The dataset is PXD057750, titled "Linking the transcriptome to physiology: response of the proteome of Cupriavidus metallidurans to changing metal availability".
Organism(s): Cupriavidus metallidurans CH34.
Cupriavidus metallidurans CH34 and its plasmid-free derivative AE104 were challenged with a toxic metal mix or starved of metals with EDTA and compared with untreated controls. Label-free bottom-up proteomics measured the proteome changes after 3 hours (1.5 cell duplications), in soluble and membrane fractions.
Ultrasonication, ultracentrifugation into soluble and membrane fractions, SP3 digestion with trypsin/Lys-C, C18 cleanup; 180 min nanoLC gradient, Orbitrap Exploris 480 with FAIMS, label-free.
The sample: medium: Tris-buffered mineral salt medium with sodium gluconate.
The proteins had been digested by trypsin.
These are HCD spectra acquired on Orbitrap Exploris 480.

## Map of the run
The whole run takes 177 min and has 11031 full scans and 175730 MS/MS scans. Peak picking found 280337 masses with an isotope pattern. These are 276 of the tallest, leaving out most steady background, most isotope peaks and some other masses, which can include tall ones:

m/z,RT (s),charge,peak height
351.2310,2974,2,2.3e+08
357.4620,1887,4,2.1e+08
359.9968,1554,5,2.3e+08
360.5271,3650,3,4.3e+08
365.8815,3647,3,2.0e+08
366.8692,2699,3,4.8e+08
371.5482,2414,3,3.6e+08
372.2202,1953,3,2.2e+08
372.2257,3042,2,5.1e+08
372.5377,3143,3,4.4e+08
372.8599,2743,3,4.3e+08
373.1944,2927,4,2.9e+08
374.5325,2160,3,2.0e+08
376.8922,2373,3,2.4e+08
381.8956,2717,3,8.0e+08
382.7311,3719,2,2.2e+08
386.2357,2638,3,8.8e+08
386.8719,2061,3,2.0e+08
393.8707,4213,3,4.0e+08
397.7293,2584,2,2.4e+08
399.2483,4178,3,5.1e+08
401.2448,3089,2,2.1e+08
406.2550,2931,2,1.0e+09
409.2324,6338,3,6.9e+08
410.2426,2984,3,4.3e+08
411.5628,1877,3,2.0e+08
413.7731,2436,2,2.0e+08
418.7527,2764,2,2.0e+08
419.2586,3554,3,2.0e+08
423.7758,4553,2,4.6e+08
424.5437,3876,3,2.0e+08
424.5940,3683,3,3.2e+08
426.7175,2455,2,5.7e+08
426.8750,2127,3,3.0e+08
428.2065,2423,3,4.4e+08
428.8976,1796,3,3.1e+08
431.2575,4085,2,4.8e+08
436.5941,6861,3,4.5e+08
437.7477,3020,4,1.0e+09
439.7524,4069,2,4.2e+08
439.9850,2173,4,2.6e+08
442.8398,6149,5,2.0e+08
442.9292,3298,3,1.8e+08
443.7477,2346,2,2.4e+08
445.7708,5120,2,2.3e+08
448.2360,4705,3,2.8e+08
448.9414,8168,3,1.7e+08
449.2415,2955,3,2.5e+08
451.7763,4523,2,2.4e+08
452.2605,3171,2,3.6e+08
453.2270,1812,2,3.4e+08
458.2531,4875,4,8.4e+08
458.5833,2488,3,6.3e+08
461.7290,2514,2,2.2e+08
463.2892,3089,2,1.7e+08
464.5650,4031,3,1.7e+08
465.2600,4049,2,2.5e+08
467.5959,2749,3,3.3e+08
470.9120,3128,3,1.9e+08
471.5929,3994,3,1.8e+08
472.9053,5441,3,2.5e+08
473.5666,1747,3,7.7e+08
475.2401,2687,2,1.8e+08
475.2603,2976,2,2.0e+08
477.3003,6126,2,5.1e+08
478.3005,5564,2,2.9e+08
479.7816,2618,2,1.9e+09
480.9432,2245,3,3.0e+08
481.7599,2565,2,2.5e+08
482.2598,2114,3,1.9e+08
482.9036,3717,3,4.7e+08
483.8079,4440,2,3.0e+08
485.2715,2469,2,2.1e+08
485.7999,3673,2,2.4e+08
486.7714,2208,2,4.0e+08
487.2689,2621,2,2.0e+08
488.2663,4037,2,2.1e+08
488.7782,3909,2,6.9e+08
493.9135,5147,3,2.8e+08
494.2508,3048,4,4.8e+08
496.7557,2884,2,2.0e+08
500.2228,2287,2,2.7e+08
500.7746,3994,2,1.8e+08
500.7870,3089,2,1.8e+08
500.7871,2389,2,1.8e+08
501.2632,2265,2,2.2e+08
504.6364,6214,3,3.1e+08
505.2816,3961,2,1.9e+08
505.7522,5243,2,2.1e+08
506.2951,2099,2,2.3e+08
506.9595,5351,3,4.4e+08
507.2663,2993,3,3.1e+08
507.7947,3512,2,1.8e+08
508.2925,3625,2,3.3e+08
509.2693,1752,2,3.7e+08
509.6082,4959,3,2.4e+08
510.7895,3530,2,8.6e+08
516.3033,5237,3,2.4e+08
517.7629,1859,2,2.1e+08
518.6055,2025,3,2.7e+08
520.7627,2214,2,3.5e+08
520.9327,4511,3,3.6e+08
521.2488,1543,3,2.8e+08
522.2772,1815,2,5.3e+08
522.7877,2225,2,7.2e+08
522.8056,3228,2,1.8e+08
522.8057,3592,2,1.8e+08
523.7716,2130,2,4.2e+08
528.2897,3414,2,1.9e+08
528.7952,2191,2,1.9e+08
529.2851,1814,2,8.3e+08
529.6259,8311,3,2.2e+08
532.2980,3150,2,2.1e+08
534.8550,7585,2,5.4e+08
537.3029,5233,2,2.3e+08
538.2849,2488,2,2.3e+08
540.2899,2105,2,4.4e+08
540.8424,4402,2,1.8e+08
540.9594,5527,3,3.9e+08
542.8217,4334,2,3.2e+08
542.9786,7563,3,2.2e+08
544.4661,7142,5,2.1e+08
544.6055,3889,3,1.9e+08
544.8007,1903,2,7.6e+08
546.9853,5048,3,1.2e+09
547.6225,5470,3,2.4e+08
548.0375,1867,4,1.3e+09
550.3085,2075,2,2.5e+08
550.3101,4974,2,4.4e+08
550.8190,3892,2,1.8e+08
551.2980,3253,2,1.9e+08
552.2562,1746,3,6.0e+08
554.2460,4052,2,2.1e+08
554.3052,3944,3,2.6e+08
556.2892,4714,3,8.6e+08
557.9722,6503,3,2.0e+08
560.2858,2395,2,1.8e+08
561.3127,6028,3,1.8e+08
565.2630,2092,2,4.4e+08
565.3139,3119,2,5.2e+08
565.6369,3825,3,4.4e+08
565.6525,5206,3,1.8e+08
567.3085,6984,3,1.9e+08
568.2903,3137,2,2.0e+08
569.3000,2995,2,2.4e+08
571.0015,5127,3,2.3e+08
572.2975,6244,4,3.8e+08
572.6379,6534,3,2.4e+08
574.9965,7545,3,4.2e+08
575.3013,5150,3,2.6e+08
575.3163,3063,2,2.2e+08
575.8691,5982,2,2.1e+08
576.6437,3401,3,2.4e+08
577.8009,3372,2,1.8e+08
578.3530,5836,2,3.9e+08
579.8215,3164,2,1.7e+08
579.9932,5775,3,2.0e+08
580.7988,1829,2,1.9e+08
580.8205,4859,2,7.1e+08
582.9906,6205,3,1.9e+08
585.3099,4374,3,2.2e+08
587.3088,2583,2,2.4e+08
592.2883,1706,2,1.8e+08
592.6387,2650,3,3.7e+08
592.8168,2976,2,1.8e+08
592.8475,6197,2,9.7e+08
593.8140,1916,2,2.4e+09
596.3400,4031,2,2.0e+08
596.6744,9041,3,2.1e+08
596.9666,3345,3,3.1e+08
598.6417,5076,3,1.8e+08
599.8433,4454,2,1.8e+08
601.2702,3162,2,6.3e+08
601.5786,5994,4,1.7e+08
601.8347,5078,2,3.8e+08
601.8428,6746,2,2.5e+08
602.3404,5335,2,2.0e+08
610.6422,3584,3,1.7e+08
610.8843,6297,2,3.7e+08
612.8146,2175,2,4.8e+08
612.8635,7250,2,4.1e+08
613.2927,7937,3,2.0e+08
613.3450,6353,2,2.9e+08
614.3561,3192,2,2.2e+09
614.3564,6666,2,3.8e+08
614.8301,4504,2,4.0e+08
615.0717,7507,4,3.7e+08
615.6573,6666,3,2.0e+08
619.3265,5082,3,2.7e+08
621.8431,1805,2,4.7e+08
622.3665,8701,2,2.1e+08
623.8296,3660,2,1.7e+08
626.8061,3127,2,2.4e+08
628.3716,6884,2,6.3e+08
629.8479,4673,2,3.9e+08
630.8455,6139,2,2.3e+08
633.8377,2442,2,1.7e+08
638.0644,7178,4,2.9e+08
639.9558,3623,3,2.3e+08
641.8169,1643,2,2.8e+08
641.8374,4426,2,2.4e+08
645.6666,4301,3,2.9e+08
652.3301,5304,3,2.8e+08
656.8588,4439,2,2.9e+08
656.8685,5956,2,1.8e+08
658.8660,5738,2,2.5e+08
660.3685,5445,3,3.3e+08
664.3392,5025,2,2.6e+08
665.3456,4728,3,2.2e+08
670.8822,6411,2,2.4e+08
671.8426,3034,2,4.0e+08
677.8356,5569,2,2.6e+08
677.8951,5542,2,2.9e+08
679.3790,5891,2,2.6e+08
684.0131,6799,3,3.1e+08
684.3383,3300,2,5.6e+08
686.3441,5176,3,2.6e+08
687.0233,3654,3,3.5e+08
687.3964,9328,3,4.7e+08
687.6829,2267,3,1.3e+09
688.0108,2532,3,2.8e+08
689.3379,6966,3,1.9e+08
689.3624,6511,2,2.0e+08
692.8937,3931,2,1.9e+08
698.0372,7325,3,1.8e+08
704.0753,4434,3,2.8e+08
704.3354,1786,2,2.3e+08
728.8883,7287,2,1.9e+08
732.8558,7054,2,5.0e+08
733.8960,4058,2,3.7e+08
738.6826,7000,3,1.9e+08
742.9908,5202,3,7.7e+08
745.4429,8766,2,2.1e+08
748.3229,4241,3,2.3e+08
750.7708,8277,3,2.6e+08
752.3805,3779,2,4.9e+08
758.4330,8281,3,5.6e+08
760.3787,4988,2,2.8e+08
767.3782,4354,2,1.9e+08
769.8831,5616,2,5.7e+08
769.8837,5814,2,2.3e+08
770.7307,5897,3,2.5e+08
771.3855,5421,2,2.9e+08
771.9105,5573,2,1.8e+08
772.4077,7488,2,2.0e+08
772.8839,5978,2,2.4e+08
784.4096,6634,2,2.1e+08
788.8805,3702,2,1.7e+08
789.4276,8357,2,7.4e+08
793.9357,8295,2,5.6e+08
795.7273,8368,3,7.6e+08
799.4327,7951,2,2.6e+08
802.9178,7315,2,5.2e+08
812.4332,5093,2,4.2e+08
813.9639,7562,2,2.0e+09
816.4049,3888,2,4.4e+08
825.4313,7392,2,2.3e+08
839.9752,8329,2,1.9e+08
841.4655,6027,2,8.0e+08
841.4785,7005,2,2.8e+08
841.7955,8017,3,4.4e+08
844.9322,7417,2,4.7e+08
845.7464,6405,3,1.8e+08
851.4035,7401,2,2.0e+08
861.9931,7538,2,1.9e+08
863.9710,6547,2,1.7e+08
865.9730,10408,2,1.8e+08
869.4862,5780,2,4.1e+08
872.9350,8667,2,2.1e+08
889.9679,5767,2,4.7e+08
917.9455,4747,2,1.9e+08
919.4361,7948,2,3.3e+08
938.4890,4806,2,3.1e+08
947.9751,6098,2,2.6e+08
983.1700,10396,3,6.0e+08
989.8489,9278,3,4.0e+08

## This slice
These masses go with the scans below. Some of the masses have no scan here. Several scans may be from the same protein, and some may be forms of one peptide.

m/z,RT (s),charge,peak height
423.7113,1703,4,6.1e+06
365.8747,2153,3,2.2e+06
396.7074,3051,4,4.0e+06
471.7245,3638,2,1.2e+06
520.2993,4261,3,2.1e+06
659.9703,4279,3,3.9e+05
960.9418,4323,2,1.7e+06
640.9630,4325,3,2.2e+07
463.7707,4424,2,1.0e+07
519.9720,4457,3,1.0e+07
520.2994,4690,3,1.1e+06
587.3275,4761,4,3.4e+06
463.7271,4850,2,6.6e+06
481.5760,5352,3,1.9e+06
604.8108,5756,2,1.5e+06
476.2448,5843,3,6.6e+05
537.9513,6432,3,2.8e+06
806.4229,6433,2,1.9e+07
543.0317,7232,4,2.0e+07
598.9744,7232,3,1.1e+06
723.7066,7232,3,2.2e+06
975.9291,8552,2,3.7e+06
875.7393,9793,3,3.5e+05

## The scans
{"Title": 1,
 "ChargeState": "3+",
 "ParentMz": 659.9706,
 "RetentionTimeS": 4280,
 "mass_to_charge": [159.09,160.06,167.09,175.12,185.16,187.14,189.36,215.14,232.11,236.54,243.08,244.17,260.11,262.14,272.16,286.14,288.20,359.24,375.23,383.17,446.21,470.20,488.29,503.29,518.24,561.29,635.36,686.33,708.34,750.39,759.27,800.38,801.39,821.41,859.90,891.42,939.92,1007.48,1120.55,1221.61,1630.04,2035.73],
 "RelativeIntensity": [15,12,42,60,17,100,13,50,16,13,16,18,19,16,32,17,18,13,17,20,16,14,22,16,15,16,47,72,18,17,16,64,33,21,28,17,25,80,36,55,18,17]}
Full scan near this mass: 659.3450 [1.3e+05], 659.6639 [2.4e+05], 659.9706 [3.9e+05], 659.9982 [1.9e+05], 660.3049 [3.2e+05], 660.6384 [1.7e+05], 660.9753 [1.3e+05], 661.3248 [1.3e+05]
Peptide: VC[+57.0215]TDSH[+57.0215]TIGEADFEALR
Confidence: probable
Peak annotations:
175.12	y1 +R
288.20	y2 +L
359.24	y3 +A
488.29	y4 +E
635.36	y5 +F
750.39	y6 +D
821.41	y7 +A
1007.48	y9 +GE
1120.55	y10 +I
1221.61	y11 +T
708.34	y12^2 +H[+57.0215]
859.90	y15^2 +TDS
939.92	y16^2 +C[+57.0215]
260.11	b2 +VC[+57.0215]
800.38	y14-H2O^2
232.11	a2
187.14	internal TI-CO
215.14	internal TI
272.16	internal TIG
383.17	internal SH[+57.0215]T

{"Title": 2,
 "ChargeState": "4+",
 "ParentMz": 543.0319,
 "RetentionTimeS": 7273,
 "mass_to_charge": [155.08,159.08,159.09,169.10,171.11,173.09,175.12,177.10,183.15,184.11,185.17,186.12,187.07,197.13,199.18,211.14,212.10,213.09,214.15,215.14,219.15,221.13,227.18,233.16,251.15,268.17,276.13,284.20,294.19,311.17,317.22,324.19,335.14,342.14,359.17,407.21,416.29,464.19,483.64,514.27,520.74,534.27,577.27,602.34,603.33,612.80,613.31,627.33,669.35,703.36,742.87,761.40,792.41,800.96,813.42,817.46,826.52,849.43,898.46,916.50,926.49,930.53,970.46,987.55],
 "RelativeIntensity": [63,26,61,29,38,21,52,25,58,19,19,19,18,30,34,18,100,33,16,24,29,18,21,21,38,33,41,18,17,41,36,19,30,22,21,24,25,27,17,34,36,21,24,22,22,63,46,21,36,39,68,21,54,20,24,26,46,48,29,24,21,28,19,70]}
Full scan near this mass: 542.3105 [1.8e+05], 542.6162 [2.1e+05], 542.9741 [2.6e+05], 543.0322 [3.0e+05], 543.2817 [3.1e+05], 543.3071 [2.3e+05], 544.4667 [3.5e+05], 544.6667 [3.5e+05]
Peptide: AGFVPNVFLALAHRPDEC[+57.0215]R
Confidence: secure
Peak annotations:
175.12	y1 +R
335.14	y2 +C[+57.0215]
464.19	y3 +E
520.74	y8^2
577.27	y9^2 +L
612.80	y10^2 +A
669.35	y11^2 +L
742.87	y12^2 +F
792.41	y13^2 +V
849.43	y14^2 +N
276.13	b3 +AGF
311.17	internal VPN

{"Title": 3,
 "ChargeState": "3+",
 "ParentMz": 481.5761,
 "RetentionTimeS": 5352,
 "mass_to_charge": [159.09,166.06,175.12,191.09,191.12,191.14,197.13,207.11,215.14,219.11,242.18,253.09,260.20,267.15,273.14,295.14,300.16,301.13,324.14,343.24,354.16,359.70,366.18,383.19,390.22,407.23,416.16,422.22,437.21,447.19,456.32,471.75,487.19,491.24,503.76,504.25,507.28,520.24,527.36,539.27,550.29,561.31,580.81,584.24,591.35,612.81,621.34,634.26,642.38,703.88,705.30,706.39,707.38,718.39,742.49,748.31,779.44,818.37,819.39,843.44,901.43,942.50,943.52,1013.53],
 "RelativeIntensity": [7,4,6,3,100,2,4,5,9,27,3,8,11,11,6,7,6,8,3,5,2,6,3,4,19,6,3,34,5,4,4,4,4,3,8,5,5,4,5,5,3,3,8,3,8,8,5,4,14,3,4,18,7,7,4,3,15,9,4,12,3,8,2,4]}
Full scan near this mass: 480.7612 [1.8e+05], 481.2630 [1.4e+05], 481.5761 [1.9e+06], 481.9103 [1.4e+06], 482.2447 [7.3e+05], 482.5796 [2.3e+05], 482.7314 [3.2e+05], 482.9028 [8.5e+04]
Peptide: AFFAYHDALM[+15.9949]LK
Confidence: secure
Peak annotations:
260.20	y2 +LK
407.23	y3 +M[+15.9949]
591.35	y5 +AL
706.39	y6 +D
843.44	y7 +H
422.22	y7^2
503.76	y8^2 +Y
539.27	y9^2 +A
612.81	y10^2 +F
219.11	b2 +AF
366.18	b3 +F
437.21	b4 +A
242.18	y2-H2O
343.24	y3-CH4SO
456.32	y4-CH4SO
527.36	y5-CH4SO
642.38	y6-CH4SO
779.44	y7-CH4SO
390.22	y7-CH4SO^2
942.50	y8-CH4SO
507.28	y9-CH4SO^2
580.81	y10-CH4SO^2
191.12	a2
253.09	internal HD
267.15	internal FF-CO
273.14	internal YH-CO
295.14	internal FF
300.16	internal DAL
301.13	internal YH
416.16	internal YHD
447.19	internal DALM[+15.9949]
487.19	internal AYHD

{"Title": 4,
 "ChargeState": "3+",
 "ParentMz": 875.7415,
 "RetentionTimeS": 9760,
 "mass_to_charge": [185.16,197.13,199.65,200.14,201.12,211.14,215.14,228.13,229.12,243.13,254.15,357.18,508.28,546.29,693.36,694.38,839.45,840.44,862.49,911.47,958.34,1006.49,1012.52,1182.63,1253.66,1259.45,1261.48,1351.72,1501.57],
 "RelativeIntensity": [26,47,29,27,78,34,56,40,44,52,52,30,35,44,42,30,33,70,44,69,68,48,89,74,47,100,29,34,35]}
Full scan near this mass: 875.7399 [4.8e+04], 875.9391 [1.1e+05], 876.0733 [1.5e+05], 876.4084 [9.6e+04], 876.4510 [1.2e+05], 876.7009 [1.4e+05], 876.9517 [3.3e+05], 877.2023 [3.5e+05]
Peptide: AHGFDDEDAWDIAGITAFFGLSNR
Confidence: probable
Peak annotations:
546.29	y5
693.36	y6 +F
840.44	y7 +F
911.47	y8 +A
1012.52	y9 +T
1182.63	y11 +GI
1253.66	y12 +A
958.34	b9
1259.45	b11 +WD
197.13	internal IT-H2O
201.12	internal LS
215.14	internal IT
229.12	internal DI

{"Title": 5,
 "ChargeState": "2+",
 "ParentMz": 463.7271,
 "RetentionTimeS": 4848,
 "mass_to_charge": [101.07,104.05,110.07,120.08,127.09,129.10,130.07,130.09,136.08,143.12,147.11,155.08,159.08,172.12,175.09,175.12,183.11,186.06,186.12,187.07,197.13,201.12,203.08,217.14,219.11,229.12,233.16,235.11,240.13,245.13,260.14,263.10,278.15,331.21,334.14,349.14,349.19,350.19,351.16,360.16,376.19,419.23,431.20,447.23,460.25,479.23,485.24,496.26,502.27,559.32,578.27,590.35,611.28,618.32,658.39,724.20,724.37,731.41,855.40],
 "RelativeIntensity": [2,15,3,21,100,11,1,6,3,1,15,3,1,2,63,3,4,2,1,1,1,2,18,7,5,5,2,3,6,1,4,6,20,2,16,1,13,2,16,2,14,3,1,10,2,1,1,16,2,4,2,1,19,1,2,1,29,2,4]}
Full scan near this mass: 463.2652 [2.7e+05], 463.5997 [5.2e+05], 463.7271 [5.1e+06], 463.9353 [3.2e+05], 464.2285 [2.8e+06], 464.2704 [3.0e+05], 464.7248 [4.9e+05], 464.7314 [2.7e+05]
Peptide: AMLDFAMK
Confidence: secure
Peak annotations:
147.11	y1 +K
278.15	y2 +M
349.19	y3 +A
496.26	y4 +F
611.28	y5 +D
724.37	y6 +L
855.40	y7 +M
203.08	b2 +AM
431.20	b4 +LD
578.27	b5 +F
129.10	y1-H2O
130.09	y1-NH3
260.14	y2-H2O
479.23	y4-NH3
175.09	a2
201.12	internal LD-CO
217.14	internal ML-CO
219.11	internal FA
229.12	internal LD
235.11	internal DF-CO
245.13	internal ML
263.10	internal DF
334.14	internal DFA
360.16	internal MLD
376.19	internal LDF
447.23	internal LDFA
104.05	immonium M
120.08	immonium F
Likely interfering peptide: GKGEFVLVVEGVR, 3+, precursor 463.60. Ions: y1 175.12, b2 186.12, y3 331.21, y4 460.25, y5 559.32, b6 618.32, y6 658.39, b7 731.41

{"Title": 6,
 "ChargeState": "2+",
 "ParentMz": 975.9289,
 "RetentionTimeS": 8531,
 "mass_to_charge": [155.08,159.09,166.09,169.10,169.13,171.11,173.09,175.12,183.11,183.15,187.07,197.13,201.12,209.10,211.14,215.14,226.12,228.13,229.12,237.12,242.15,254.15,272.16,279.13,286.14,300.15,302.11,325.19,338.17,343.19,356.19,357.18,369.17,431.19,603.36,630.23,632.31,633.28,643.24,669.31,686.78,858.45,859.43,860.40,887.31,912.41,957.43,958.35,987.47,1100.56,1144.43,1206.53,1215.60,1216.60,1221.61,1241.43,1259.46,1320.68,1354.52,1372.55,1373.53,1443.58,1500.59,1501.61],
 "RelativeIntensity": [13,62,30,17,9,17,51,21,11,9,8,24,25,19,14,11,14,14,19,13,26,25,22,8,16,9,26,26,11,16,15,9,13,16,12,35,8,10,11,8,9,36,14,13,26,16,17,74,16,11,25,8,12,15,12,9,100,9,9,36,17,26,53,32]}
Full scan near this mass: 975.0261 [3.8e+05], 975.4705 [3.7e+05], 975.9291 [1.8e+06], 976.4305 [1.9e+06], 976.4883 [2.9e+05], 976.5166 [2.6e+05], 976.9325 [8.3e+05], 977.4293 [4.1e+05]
Relative to scan 4, the neutral mass is about 674.36 Da lighter. Shared peaks include that scan's b9 and b11. Moved by the same mass: scan 4's y9 to 338.17 (y3 here).
Peptide: AHGFDDEDAWDIAGITAF
Confidence: secure
Peak annotations:
166.09	y1 +F
237.12	y2 +A
338.17	y3 +T
209.10	b2 +AH
643.24	b6
887.31	b8 +ED
958.35	b9 +A
1144.43	b10 +W
1259.46	b11 +D
630.23	b11^2
1372.55	b12 +I
686.78	b12^2
1443.58	b13 +A
1500.59	b14 +G
1241.43	b11-H2O
1354.52	b12-H2O
155.08	internal TA-H2O
171.11	internal GI
173.09	internal TA
187.07	internal DA
197.13	internal IT-H2O
201.12	internal DI-CO
215.14	internal IT
229.12	internal DI
242.15	internal IAG
254.15	internal GIT-H2O
272.16	internal GIT
300.15	internal DIA
302.11	internal WD
343.19	internal AGIT
159.09	immonium W

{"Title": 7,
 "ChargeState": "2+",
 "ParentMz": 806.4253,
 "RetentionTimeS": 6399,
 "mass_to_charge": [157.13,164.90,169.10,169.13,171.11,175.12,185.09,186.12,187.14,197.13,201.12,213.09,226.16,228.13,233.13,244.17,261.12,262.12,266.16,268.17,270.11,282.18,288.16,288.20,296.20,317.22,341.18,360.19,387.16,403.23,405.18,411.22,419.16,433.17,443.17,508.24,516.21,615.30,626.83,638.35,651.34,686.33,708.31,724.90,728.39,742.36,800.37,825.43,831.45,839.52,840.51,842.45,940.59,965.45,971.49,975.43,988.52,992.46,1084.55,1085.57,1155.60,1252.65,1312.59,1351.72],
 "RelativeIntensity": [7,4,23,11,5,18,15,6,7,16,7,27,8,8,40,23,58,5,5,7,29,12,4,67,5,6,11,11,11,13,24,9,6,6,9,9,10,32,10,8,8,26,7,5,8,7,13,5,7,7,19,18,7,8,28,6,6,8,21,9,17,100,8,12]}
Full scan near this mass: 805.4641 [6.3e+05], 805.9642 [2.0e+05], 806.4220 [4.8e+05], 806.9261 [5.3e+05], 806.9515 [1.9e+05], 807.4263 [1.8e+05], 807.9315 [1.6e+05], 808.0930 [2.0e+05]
Peptide: YPVPAIENLPDDIR
Confidence: secure
Peak annotations:
175.12	y1 +R
288.20	y2 +I
403.23	y3 +D
615.30	y5 +PD
728.39	y6 +L
842.45	y7 +N
971.49	y8 +E
1084.55	y9 +I
1155.60	y10 +A
1252.65	y11 +P
626.83	y11^2
1351.72	y12 +V
724.90	y13^2 +P
261.12	b2 +YP
360.19	b3 +V
233.13	a2
169.10	internal PA
169.13	internal PV-CO
185.09	internal PD-CO
197.13	internal PV
213.09	internal PD
228.13	internal NL
268.17	internal VPA
282.18	internal PAI
411.22	internal PAIE
638.35	internal PAIENL

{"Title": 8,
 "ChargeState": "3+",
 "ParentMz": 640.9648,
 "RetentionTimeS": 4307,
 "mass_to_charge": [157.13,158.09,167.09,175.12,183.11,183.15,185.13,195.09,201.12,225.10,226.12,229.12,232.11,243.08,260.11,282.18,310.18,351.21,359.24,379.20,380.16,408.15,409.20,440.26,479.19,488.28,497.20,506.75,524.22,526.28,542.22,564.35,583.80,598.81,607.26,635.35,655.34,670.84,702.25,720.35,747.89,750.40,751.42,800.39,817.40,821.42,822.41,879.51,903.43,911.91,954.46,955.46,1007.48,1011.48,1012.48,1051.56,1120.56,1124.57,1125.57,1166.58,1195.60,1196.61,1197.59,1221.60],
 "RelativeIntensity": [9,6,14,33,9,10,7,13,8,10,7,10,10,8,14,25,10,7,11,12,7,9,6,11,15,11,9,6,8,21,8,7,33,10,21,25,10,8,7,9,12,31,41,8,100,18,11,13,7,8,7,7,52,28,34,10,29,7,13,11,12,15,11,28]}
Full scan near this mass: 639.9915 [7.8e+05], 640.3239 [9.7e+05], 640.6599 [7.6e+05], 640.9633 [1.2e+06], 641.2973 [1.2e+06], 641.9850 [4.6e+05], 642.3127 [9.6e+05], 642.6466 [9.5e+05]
Against scan 1, this peptide measures about 57.02 Da lighter. Shared peaks include scan 1's y1, y3, y4, y5, y7, y9, y10 and y11.
Peptide: VC[+57.0215]TDSHTIGEADFEALR
Confidence: secure
Peak annotations:
175.12	y1 +R
359.24	y3 +AL
488.28	y4 +E
635.35	y5 +F
821.42	y7 +AD
1007.48	y9 +GE
1120.56	y10 +I
1221.60	y11 +T
260.11	b2 +VC[+57.0215]
158.09	y1-NH3
670.84	y12-H2O^2
232.11	a2

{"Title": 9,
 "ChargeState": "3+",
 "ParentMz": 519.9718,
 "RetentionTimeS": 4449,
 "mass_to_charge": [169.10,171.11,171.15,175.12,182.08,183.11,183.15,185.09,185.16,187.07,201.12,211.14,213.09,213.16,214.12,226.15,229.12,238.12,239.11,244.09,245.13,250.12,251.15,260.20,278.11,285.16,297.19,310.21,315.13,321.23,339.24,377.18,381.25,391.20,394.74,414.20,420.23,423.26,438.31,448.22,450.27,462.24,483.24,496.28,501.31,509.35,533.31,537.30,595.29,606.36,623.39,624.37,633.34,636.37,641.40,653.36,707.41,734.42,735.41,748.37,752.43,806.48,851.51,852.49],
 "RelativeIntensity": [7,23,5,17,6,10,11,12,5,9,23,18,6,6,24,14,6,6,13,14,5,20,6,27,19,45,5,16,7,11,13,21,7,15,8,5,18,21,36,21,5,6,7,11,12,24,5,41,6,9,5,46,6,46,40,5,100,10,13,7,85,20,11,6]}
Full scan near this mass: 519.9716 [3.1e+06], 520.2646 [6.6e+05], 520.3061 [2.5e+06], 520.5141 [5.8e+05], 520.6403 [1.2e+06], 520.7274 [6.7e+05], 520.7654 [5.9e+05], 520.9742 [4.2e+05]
Peptide: KPLVADQVAVNYLK
Confidence: secure
Peak annotations:
260.20	y2 +LK
423.26	y3 +Y
537.30	y4 +N
636.37	y5 +V
707.41	y6 +A
806.48	y7 +V
226.15	b2 +KP
339.24	b3 +L
438.31	b4 +V
509.35	b5 +A
624.37	b6 +D
752.43	b7 +Q
211.14	b4-NH3^2
606.36	b6-H2O
734.42	b7-H2O
735.41	b7-NH3
171.11	internal VA
185.16	internal LV-CO
187.07	internal AD
213.16	internal LV
214.12	internal VN
244.09	internal DQ
250.12	internal NY-CO
278.11	internal NY
285.16	internal AVN
310.21	internal PLV
315.13	internal ADQ
377.18	internal VNY
381.25	internal PLVA
391.20	internal NYL
414.20	internal VADQ
448.22	internal AVNY
496.28	internal PLVAD

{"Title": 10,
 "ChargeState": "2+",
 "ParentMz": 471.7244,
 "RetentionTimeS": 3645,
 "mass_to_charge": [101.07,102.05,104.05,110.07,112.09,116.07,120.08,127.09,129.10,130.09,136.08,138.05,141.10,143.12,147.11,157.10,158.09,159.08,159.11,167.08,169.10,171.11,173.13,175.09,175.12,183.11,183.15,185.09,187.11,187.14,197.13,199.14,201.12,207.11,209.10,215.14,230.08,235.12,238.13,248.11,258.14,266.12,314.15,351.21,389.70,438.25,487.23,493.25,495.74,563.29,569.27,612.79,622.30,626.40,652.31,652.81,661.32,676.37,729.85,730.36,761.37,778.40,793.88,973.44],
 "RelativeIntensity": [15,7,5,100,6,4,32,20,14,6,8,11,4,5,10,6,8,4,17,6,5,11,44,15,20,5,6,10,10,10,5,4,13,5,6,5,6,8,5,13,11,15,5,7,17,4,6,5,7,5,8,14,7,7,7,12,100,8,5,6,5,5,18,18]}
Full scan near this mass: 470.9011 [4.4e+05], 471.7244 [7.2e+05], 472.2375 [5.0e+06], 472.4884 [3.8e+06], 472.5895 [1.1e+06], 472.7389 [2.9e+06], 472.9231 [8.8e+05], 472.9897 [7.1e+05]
Peptide: AMLDFAM[+15.9949]K
Confidence: favoured
Close rivals: AM[+15.9949]LDFAMK - outside chance
Peak annotations (top candidate):
147.11	y1 +K
314.15	y5^2
129.10	y1-H2O
130.09	y1-NH3
248.11	y4-NH3^2
676.37	y6-CH4SO
175.09	a2
104.05	immonium M
120.08	immonium F

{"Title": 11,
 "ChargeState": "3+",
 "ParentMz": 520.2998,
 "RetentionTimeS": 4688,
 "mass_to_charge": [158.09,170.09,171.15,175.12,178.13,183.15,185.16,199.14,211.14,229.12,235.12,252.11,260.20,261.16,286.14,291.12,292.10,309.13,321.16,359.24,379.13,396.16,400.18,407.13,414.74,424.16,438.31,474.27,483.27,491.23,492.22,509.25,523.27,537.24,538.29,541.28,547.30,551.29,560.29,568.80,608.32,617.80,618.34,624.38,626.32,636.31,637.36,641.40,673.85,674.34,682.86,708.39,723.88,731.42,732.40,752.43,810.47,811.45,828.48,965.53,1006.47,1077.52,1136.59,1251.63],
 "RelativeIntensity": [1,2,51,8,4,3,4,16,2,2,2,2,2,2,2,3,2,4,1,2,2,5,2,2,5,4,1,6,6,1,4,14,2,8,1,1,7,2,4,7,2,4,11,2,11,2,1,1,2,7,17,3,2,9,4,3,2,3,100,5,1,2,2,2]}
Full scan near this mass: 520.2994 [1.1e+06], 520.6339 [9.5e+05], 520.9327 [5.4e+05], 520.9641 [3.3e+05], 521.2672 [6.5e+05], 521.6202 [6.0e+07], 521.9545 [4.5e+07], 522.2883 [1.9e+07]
Relative to scan 9, this peptide measures about 0.98 Da heavier. The peaks in common include scan 9's b4, b6, b7 and y2. Moved by the same mass: scan 9's y4 to 538.29, y5 to 637.36, y6 to 708.39.
Peptide: KPLVADQVAVN[+0.9840]YLK
Confidence: uncertain
Peak annotations:
260.20	y2 +LK
538.29	y4 +N[+0.9840]Y
637.36	y5 +V
708.39	y6 +A
438.31	b4
624.38	b6 +AD
752.43	b7 +Q
211.14	b4-NH3^2

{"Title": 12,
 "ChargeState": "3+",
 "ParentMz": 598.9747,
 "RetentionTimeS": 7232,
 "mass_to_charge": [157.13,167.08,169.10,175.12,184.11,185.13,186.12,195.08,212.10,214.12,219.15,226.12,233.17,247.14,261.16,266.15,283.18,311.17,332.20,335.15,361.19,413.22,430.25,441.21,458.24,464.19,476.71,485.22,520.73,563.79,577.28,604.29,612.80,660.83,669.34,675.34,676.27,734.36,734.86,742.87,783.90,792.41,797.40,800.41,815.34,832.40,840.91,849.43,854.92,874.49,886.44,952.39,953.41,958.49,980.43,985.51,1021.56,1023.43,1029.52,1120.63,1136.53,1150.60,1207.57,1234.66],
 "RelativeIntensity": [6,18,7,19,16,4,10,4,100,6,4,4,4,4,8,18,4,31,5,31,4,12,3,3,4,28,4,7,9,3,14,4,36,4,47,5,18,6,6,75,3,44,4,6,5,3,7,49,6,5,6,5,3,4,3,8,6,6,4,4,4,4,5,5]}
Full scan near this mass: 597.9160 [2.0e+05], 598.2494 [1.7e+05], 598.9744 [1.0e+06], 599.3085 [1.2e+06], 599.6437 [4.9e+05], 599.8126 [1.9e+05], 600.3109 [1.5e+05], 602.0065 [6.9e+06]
Compared with scan 2, this peptide measures about 374.20 Da lighter. The two peak together, so the shorter may have broken off the longer in the ion source. Recurring here: that scan's y3, y8^2, y9^2, y10^2, y11^2, y12^2, y13^2 and y14^2.
Peptide: PNVFLALAHRPDEC[+57.0215]R
Confidence: secure
Peak annotations:
175.12	y1 +R
335.15	y2 +C[+57.0215]
464.19	y3 +E
676.27	y5 +PD
485.22	y7^2 +HR
520.73	y8^2 +A
577.28	y9^2 +L
612.80	y10^2 +A
669.34	y11^2 +L
742.87	y12^2 +F
792.41	y13^2 +V
849.43	y14^2 +N
212.10	b2 +PN
311.17	b3 +V
458.24	b4 +F
815.34	y6-NH3
476.71	y7-NH3^2
1136.53	y9-NH3
1207.57	y10-NH3
604.29	y10-NH3^2
660.83	y11-NH3^2
734.36	y12-NH3^2
783.90	y13-NH3^2
840.91	y14-NH3^2
195.08	b2-NH3
441.21	b4-NH3
184.11	a2
283.18	a3
430.25	a4
157.13	internal LA-CO
185.13	internal LA
186.12	internal NV-CO
214.12	internal NV
219.15	internal VF-CO
233.17	internal FL-CO
247.14	internal VF
261.16	internal FL
332.20	internal FLA
361.19	internal NVF
734.86	y12-NH3^2+i

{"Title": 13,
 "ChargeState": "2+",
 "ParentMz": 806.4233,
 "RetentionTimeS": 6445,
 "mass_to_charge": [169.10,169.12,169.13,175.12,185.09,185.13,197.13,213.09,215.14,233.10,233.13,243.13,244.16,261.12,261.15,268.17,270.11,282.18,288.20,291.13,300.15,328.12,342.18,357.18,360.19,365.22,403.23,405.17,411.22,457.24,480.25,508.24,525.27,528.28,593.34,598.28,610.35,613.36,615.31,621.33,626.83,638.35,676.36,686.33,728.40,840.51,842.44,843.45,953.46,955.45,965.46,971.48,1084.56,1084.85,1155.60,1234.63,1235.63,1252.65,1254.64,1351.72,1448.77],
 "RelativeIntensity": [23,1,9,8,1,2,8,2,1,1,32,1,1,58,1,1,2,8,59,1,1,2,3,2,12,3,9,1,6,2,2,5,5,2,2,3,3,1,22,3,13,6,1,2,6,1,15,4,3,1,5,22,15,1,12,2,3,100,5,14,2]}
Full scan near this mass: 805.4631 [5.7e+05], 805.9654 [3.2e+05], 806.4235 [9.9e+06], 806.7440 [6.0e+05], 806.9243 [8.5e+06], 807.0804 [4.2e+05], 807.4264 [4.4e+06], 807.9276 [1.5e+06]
Same precursor as scan 7. Recurring here: that scan's y6, y7, y8, y9, y10, y11, y11^2 and y12.
Peptide: YPVPAIENLPDDIR
Confidence: secure
Peak annotations:
175.12	y1 +R
288.20	y2 +I
403.23	y3 +D
615.31	y5 +PD
728.40	y6 +L
842.44	y7 +N
971.48	y8 +E
1084.56	y9 +I
1155.60	y10 +A
1252.65	y11 +P
626.83	y11^2
1351.72	y12 +V
676.36	y12^2
1448.77	y13 +P
261.12	b2 +YP
360.19	b3 +V
457.24	b4 +P
528.28	b5 +A
598.28	y5-NH3
953.46	y8-H2O
1234.63	y11-H2O
1235.63	y11-NH3
342.18	b3-H2O
233.13	a2
169.10	internal PA
169.13	internal PV-CO
185.09	internal PD-CO
185.13	internal AI
197.13	internal PV
213.09	internal PD
215.14	internal IE-CO
243.13	internal IE
268.17	internal VPA
282.18	internal PAI
328.12	internal PDD
357.18	internal IEN
365.22	internal PVPA
411.22	internal PAIE
525.27	internal PAIEN
638.35	internal PAIENL

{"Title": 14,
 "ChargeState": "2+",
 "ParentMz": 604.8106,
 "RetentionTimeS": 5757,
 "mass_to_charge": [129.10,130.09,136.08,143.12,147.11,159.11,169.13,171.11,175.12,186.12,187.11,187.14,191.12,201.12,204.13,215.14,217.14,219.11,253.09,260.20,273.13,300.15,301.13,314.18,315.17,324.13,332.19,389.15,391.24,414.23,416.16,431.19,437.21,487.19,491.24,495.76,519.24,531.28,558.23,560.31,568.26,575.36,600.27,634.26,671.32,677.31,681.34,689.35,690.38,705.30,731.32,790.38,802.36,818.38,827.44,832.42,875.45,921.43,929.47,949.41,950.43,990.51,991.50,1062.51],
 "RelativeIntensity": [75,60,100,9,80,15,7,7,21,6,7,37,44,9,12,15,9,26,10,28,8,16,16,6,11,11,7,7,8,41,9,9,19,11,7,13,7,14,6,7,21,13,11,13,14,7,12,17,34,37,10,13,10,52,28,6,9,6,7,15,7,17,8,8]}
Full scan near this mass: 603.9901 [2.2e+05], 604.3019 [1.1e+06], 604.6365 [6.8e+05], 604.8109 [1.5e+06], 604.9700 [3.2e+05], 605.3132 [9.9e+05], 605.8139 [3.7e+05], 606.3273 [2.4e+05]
Peptide: FAYHDALMLK
Confidence: secure
Peak annotations:
147.11	y1 +K
260.20	y2 +L
391.24	y3 +M
575.36	y5 +AL
690.38	y6 +D
827.44	y7 +H
414.23	y7^2
990.51	y8 +Y
495.76	y8^2
531.28	y9^2 +A
219.11	b2 +FA
519.24	b4 +YH
634.26	b5 +D
705.30	b6 +A
818.38	b7 +L
949.41	b8 +M
1062.51	b9 +L
129.10	y1-H2O
130.09	y1-NH3
191.12	a2
491.24	a4
677.31	a6
790.38	a7
921.43	a8
253.09	internal HD
273.13	internal YH-CO
300.15	internal DAL
301.13	internal YH
324.13	internal HDA
416.16	internal YHD
431.19	internal DALM
437.21	internal HDAL
487.19	internal AYHD
136.08	immonium Y

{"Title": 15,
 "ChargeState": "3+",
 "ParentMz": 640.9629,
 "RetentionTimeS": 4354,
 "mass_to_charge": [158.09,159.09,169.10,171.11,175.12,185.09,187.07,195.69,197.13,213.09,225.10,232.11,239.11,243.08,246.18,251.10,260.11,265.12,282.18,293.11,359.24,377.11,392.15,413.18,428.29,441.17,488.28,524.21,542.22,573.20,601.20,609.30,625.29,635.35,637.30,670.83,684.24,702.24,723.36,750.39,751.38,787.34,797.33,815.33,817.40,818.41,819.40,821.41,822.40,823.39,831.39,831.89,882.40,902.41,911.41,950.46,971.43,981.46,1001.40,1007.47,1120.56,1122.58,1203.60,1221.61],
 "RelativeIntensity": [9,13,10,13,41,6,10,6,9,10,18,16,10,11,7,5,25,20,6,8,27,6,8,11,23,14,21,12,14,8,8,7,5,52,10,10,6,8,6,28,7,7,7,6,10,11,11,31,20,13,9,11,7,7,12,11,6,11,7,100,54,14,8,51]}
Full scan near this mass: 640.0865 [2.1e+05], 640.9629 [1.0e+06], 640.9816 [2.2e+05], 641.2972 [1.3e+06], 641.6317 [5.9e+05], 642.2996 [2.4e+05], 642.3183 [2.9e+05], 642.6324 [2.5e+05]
The same precursor as scan 8. Shared peaks include scan 8's y1, y3, y4, y5, y7, y9, y10 and y11.
Peptide: VC[+57.0215]TDSHTIGEADFEALR
Confidence: secure
Peak annotations:
175.12	y1 +R
359.24	y3 +AL
488.28	y4 +E
635.35	y5 +F
750.39	y6 +D
821.41	y7 +A
950.46	y8 +E
1007.47	y9 +G
1120.56	y10 +I
1221.61	y11 +T
723.36	y13^2 +SH
831.39	y15^2 +TD
911.41	y16^2 +C[+57.0215]
260.11	b2 +VC[+57.0215]
971.43	b9
158.09	y1-NH3
1203.60	y11-H2O
670.83	y12-H2O^2
822.40	y15-H2O^2
902.41	y16-H2O^2
392.15	b7-H2O^2
232.11	a2
171.11	internal IG
187.07	internal GE
225.10	internal SH
239.11	internal HT
377.11	internal C[+57.0215]TD
441.17	internal TDSH
831.89	y15^2+i

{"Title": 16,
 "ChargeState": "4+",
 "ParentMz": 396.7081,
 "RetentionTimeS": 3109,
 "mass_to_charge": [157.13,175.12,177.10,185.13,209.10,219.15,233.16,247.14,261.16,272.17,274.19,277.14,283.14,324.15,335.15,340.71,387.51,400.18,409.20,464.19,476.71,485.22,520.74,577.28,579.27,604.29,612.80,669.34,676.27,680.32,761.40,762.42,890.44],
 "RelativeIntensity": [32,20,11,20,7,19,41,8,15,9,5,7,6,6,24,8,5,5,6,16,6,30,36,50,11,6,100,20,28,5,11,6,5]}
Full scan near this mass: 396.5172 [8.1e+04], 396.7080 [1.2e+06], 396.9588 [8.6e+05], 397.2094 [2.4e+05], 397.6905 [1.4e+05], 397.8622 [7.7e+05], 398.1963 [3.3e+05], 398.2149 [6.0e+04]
Relative to scan 12, this peptide measures about 211.10 Da lighter. Recurring here: that scan's y2, y3, y5, y7^2, y8^2, y9^2, y10^2 and y11^2. Shifted by that mass: that scan's b4 to 247.14 (b2 here).
Peptide: VFLALAHRPDEC[+57.0215]R
Confidence: secure
Peak annotations:
175.12	y1 +R
335.15	y2 +C[+57.0215]
464.19	y3 +E
676.27	y5 +PD
485.22	y7^2 +HR
520.74	y8^2 +A
577.28	y9^2 +L
612.80	y10^2 +A
669.34	y11^2 +L
247.14	b2 +VF
476.71	y7-NH3^2
604.29	y10-NH3^2
219.15	a2
157.13	internal LA-CO
185.13	internal LA
209.10	internal AH
233.16	internal FL-CO
261.16	internal FL

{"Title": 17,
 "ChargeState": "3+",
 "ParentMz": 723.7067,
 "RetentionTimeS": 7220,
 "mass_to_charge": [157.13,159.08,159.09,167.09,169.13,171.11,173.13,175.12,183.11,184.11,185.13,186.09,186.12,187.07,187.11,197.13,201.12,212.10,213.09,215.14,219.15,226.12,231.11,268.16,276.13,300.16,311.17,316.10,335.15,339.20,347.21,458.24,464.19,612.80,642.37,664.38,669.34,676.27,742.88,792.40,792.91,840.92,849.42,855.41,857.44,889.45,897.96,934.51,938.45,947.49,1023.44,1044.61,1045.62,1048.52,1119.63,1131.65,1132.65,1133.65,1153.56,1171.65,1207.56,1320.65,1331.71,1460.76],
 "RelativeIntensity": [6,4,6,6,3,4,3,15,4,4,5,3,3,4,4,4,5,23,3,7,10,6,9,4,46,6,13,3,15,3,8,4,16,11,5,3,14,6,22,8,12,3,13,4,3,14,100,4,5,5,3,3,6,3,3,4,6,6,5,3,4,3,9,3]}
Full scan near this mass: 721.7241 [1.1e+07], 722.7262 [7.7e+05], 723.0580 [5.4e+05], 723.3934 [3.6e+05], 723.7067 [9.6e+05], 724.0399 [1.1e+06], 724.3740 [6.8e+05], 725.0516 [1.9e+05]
The same neutral mass as scan 2, at another charge. Recurring here: scan 2's y1, y2, y3, y10^2, y11^2, y12^2, y13^2 and y14^2.
Peptide: AGFVPNVFLALAHRPDEC[+57.0215]R
Confidence: secure
Peak annotations:
175.12	y1 +R
335.15	y2 +C[+57.0215]
464.19	y3 +E
676.27	y5 +PD
1153.56	y9
612.80	y10^2 +A
669.34	y11^2 +L
742.88	y12^2 +F
792.40	y13^2 +V
849.42	y14^2 +N
897.96	y15^2 +P
947.49	y16^2 +V
276.13	b3 +AGF
1023.44	y8-NH3
1207.56	y10-NH3
1320.65	y11-NH3
840.92	y14-NH3^2
889.45	y15-NH3^2
157.13	internal LA-CO
169.13	internal VP-CO
184.11	internal PN-CO
185.13	internal LA
197.13	internal VP
212.10	internal PN
213.09	internal PD
311.17	internal VPN
458.24	internal FVPN
792.91	y13^2+i

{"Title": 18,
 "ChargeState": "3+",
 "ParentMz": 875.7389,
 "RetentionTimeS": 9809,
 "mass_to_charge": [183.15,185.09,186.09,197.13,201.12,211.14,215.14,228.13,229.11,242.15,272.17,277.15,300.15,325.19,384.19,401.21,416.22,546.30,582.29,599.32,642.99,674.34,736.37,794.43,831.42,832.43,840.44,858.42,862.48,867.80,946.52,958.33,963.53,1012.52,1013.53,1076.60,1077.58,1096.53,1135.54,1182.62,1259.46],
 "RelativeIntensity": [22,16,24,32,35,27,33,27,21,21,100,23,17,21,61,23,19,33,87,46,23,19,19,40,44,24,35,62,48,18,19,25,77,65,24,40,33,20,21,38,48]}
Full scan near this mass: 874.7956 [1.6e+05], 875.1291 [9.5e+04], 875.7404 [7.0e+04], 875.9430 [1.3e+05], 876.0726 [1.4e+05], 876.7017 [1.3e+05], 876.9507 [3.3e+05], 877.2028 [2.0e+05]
Same precursor as scan 4. Recurring here: that scan's b11, y5, y7, y9 and y11.
Peptide: AHGFDDEDAWDIAGITAFFGLSNR
Confidence: uncertain
Peak annotations:
546.30	y5
840.44	y7 +FF
1012.52	y9 +TA
1182.62	y11 +GI
1259.46	b11

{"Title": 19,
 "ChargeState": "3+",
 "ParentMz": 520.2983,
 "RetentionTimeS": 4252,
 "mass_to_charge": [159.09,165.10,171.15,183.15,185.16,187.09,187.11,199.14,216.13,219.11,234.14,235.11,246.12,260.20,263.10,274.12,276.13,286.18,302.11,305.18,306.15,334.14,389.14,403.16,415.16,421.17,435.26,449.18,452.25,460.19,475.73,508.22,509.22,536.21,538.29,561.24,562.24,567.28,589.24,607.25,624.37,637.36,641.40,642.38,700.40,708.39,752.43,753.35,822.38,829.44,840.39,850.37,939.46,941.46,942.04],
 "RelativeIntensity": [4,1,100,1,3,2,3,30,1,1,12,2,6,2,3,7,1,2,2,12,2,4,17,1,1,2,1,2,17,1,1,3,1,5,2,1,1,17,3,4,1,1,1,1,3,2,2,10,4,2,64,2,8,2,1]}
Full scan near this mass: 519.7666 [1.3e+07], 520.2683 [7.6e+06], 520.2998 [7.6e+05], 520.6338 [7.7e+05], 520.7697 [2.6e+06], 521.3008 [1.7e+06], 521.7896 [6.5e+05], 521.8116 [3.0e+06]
Peptide: KPLVADQVAVN[+0.9840]YLK
Confidence: uncertain
Peak annotations:
260.20	y2 +LK
538.29	y4 +N[+0.9840]Y
637.36	y5 +V
708.39	y6 +A
624.37	b6
752.43	b7 +Q

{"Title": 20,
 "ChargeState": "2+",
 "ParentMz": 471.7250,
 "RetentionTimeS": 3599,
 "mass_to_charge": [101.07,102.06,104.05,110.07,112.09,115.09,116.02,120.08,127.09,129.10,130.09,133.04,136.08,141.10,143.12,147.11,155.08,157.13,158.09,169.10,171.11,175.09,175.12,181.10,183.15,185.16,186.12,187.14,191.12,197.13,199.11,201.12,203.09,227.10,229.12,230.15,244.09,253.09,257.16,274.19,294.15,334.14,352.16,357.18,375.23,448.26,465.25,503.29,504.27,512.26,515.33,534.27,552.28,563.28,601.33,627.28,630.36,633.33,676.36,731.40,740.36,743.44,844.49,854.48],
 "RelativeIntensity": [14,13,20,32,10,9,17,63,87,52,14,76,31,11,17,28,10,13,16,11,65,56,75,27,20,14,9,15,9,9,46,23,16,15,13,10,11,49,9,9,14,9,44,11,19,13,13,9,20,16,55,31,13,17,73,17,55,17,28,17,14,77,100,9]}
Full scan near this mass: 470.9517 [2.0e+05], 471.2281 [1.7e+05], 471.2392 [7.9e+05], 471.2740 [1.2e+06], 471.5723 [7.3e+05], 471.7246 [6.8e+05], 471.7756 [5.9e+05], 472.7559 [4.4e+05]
Compared with scan 5, the neutral mass is about 16.00 Da heavier. The peaks in common include that scan's b2 and y1. Shifted by that mass: scan 5's y2 to 294.15, y4 to 512.26, y5 to 627.28, y6 to 740.36.
Peptide: AMLDFAM[+15.9949]K
Confidence: probable
Peak annotations:
147.11	y1 +K
294.15	y2 +M[+15.9949]
512.26	y4 +FA
627.28	y5 +D
740.36	y6 +L
203.09	b2 +AM
129.10	y1-H2O
130.09	y1-NH3
230.15	y2-CH4SO
448.26	y4-CH4SO
563.28	y5-CH4SO
676.36	y6-CH4SO
175.09	a2
104.05	immonium M
120.08	immonium F
Likely interfering peptide: DHVLSVC[+57.0215]PELSR, 3+, precursor 471.24. Ions: y1 175.12, b2 253.09, b3 352.16, y3 375.23, b4 465.25, y4 504.27, b5 552.28, y5 601.33

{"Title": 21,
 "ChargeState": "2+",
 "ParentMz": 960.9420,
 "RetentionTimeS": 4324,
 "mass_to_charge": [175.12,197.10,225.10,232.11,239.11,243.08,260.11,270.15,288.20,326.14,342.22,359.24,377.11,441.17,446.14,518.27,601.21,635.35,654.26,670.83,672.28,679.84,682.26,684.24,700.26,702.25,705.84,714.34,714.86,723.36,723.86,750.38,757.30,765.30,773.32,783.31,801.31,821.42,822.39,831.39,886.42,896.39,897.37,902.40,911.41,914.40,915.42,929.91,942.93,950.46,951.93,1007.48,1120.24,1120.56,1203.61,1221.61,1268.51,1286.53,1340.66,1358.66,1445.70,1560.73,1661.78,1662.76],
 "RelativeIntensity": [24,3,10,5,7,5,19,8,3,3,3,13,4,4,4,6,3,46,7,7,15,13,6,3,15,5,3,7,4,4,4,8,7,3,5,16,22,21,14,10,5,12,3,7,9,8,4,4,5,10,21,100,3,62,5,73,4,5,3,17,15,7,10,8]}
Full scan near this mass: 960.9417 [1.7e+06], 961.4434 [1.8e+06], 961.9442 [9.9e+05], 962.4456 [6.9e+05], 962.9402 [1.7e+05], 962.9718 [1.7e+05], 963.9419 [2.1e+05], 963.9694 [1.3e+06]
Same neutral mass as scan 15, in a different charge state. Recurring here: that scan's y7, y8, y9, y10, y11, y13^2, y15^2 and y16^2.
Peptide: VC[+57.0215]TDSHTIGEADFEALR
Confidence: secure
Peak annotations:
175.12	y1 +R
288.20	y2 +L
359.24	y3 +A
635.35	y5 +FE
750.38	y6 +D
821.42	y7 +A
950.46	y8 +E
1007.48	y9 +G
1120.56	y10 +I
1221.61	y11 +T
1358.66	y12 +H
679.84	y12^2
1445.70	y13 +S
723.36	y13^2
1560.73	y14 +D
1661.78	y15 +T
831.39	y15^2
911.41	y16^2 +C[+57.0215]
260.11	b2 +VC[+57.0215]
700.26	b6
801.31	b7 +T
914.40	b8 +I
1286.53	b12
342.22	y3-NH3
1203.61	y11-H2O
1340.66	y12-H2O
670.83	y12-H2O^2
714.34	y13-H2O^2
822.39	y15-H2O^2
902.40	y16-H2O^2
682.26	b6-H2O
783.31	b7-H2O
896.39	b8-H2O
1268.51	b12-H2O
232.11	a2
672.28	a6
951.93	precursor-H2O^2
197.10	internal SH-CO
225.10	internal SH
239.11	internal HT
326.14	internal SHT
377.11	internal C[+57.0215]TD
441.17	internal TDSH
723.86	y13^2+i

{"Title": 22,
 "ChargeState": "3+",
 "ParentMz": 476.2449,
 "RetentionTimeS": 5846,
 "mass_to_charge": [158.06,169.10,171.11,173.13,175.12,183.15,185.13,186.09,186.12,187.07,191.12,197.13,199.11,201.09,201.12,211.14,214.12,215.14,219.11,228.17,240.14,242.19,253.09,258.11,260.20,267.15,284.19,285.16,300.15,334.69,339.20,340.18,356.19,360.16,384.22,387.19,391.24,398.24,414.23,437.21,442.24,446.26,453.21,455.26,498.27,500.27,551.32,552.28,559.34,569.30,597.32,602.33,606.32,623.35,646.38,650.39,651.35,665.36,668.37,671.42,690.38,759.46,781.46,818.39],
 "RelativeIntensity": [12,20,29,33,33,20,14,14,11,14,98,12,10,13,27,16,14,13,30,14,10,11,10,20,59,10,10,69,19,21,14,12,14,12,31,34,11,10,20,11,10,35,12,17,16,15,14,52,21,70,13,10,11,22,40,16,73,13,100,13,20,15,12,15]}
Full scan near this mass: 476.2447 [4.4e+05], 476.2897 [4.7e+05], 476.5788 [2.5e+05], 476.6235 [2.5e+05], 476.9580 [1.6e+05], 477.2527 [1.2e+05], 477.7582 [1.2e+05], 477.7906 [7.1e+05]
Compared with scan 3, this peptide measures about 15.99 Da lighter. Shared peaks include scan 3's b2, b4 and y2. Shifted by that mass, divided by the ion's charge: that scan's y3 to 391.24, y6 to 690.38, y7^2 to 414.23.
Peptide: AFFAYHDALMLK
Confidence: secure
Peak annotations:
260.20	y2 +LK
391.24	y3 +M
690.38	y6 +DAL
414.23	y7^2 +H
219.11	b2 +AF
437.21	b4 +FA
242.19	y2-H2O
453.21	b8-H2O^2
191.12	a2

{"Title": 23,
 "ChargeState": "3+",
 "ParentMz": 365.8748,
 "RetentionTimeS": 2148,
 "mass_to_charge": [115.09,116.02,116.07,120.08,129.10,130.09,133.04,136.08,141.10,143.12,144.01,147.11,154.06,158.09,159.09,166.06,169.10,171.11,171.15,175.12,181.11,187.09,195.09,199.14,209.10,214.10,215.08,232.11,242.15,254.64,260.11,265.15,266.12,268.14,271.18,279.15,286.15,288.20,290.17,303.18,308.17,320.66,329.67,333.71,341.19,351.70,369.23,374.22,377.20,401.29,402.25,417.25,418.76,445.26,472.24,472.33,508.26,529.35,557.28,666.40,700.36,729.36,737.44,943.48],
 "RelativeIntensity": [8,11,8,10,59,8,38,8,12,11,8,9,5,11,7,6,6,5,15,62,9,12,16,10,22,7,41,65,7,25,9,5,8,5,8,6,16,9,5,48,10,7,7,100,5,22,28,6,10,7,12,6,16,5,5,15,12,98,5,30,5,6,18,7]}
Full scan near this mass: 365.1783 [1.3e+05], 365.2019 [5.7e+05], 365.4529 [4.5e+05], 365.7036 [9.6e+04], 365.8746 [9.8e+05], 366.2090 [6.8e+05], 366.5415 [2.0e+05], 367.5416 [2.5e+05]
Peptide: C[+57.0215]VVAHGAILR
Confidence: secure
Peak annotations:
175.12	y1 +R
288.20	y2 +L
401.29	y3 +I
472.33	y4 +A
529.35	y5 +G
666.40	y6 +H
333.71	y6^2
737.44	y7 +A
369.23	y7^2
418.76	y8^2 +V
260.11	b2 +C[+57.0215]V
158.09	y1-NH3
271.18	y2-NH3
133.04	a1
232.11	a2
143.12	internal VA-CO
171.11	internal VA
171.15	internal VV-CO
181.11	internal AH-CO
195.09	internal HG
199.14	internal VV
209.10	internal AH
242.15	internal GAI
308.17	internal VAH

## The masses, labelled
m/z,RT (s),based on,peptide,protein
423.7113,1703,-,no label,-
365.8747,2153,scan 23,C[+57.0215]VVAHGAILR,Alkylhydroperoxidase AhpD core:Uncharacterized peroxidase-related protein (Q1LQD2)
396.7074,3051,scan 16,VFLALAHRPDEC[+57.0215]R,Alkylhydroperoxidase AhpD core:Uncharacterized peroxidase-related protein (Q1LQD2)
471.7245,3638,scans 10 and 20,AMLDFAM[+15.9949]K,Alkylhydroperoxidase AhpD core:Uncharacterized peroxidase-related protein (Q1LQD2)
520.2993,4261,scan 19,KPLVADQVAVN[+0.9840]YLK (only a guess),"Alkylhydroperoxidase AhpD core:Uncharacterized peroxidase-related protein (Q1LQD2), if the peptide is right"
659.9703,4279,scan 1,VC[+57.0215]TDSH[+57.0215]TIGEADFEALR,Alkylhydroperoxidase AhpD core:Uncharacterized peroxidase-related protein (Q1LQD2)
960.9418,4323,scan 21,VC[+57.0215]TDSHTIGEADFEALR,Alkylhydroperoxidase AhpD core:Uncharacterized peroxidase-related protein (Q1LQD2)
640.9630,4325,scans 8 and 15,VC[+57.0215]TDSHTIGEADFEALR,Alkylhydroperoxidase AhpD core:Uncharacterized peroxidase-related protein (Q1LQD2)
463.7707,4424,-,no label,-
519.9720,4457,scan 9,KPLVADQVAVNYLK,Alkylhydroperoxidase AhpD core:Uncharacterized peroxidase-related protein (Q1LQD2)
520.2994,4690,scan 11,KPLVADQVAVN[+0.9840]YLK (uncertain),"Alkylhydroperoxidase AhpD core:Uncharacterized peroxidase-related protein (Q1LQD2), if the peptide is right"
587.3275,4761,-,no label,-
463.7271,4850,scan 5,AMLDFAMK,Alkylhydroperoxidase AhpD core:Uncharacterized peroxidase-related protein (Q1LQD2)
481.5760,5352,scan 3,AFFAYHDALM[+15.9949]LK,Alkylhydroperoxidase AhpD core:Uncharacterized peroxidase-related protein (Q1LQD2)
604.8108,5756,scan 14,FAYHDALMLK,Alkylhydroperoxidase AhpD core:Uncharacterized peroxidase-related protein (Q1LQD2)
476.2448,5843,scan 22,AFFAYHDALMLK,Alkylhydroperoxidase AhpD core:Uncharacterized peroxidase-related protein (Q1LQD2)
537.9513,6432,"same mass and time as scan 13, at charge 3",YPVPAIENLPDDIR,Alkylhydroperoxidase AhpD core:Uncharacterized peroxidase-related protein (Q1LQD2)
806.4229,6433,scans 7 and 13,YPVPAIENLPDDIR,Alkylhydroperoxidase AhpD core:Uncharacterized peroxidase-related protein (Q1LQD2)
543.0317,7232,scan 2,AGFVPNVFLALAHRPDEC[+57.0215]R,Alkylhydroperoxidase AhpD core:Uncharacterized peroxidase-related protein (Q1LQD2)
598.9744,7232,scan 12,PNVFLALAHRPDEC[+57.0215]R,Alkylhydroperoxidase AhpD core:Uncharacterized peroxidase-related protein (Q1LQD2)
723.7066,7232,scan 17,AGFVPNVFLALAHRPDEC[+57.0215]R,Alkylhydroperoxidase AhpD core:Uncharacterized peroxidase-related protein (Q1LQD2)
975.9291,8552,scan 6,AHGFDDEDAWDIAGITAF,Alkylhydroperoxidase AhpD core:Uncharacterized peroxidase-related protein (Q1LQD2)
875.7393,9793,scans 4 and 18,AHGFDDEDAWDIAGITAFFGLSNR,Alkylhydroperoxidase AhpD core:Uncharacterized peroxidase-related protein (Q1LQD2)

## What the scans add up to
- Scans 1, 2, 3, 4, 5, 6, 7, 8, 9, 10, 12, 13, 14, 15, 16, 17, 20, 21, 22 and 23: 12 peptides of Alkylhydroperoxidase AhpD core:Uncharacterized peroxidase-related protein (Rmet_0758, Q1LQD2). These scans cover residues 8-21, 31-61, 87-96, 101-114 and 123-171 of its 194 residues. Scans 11, 18 and 19 may belong here too.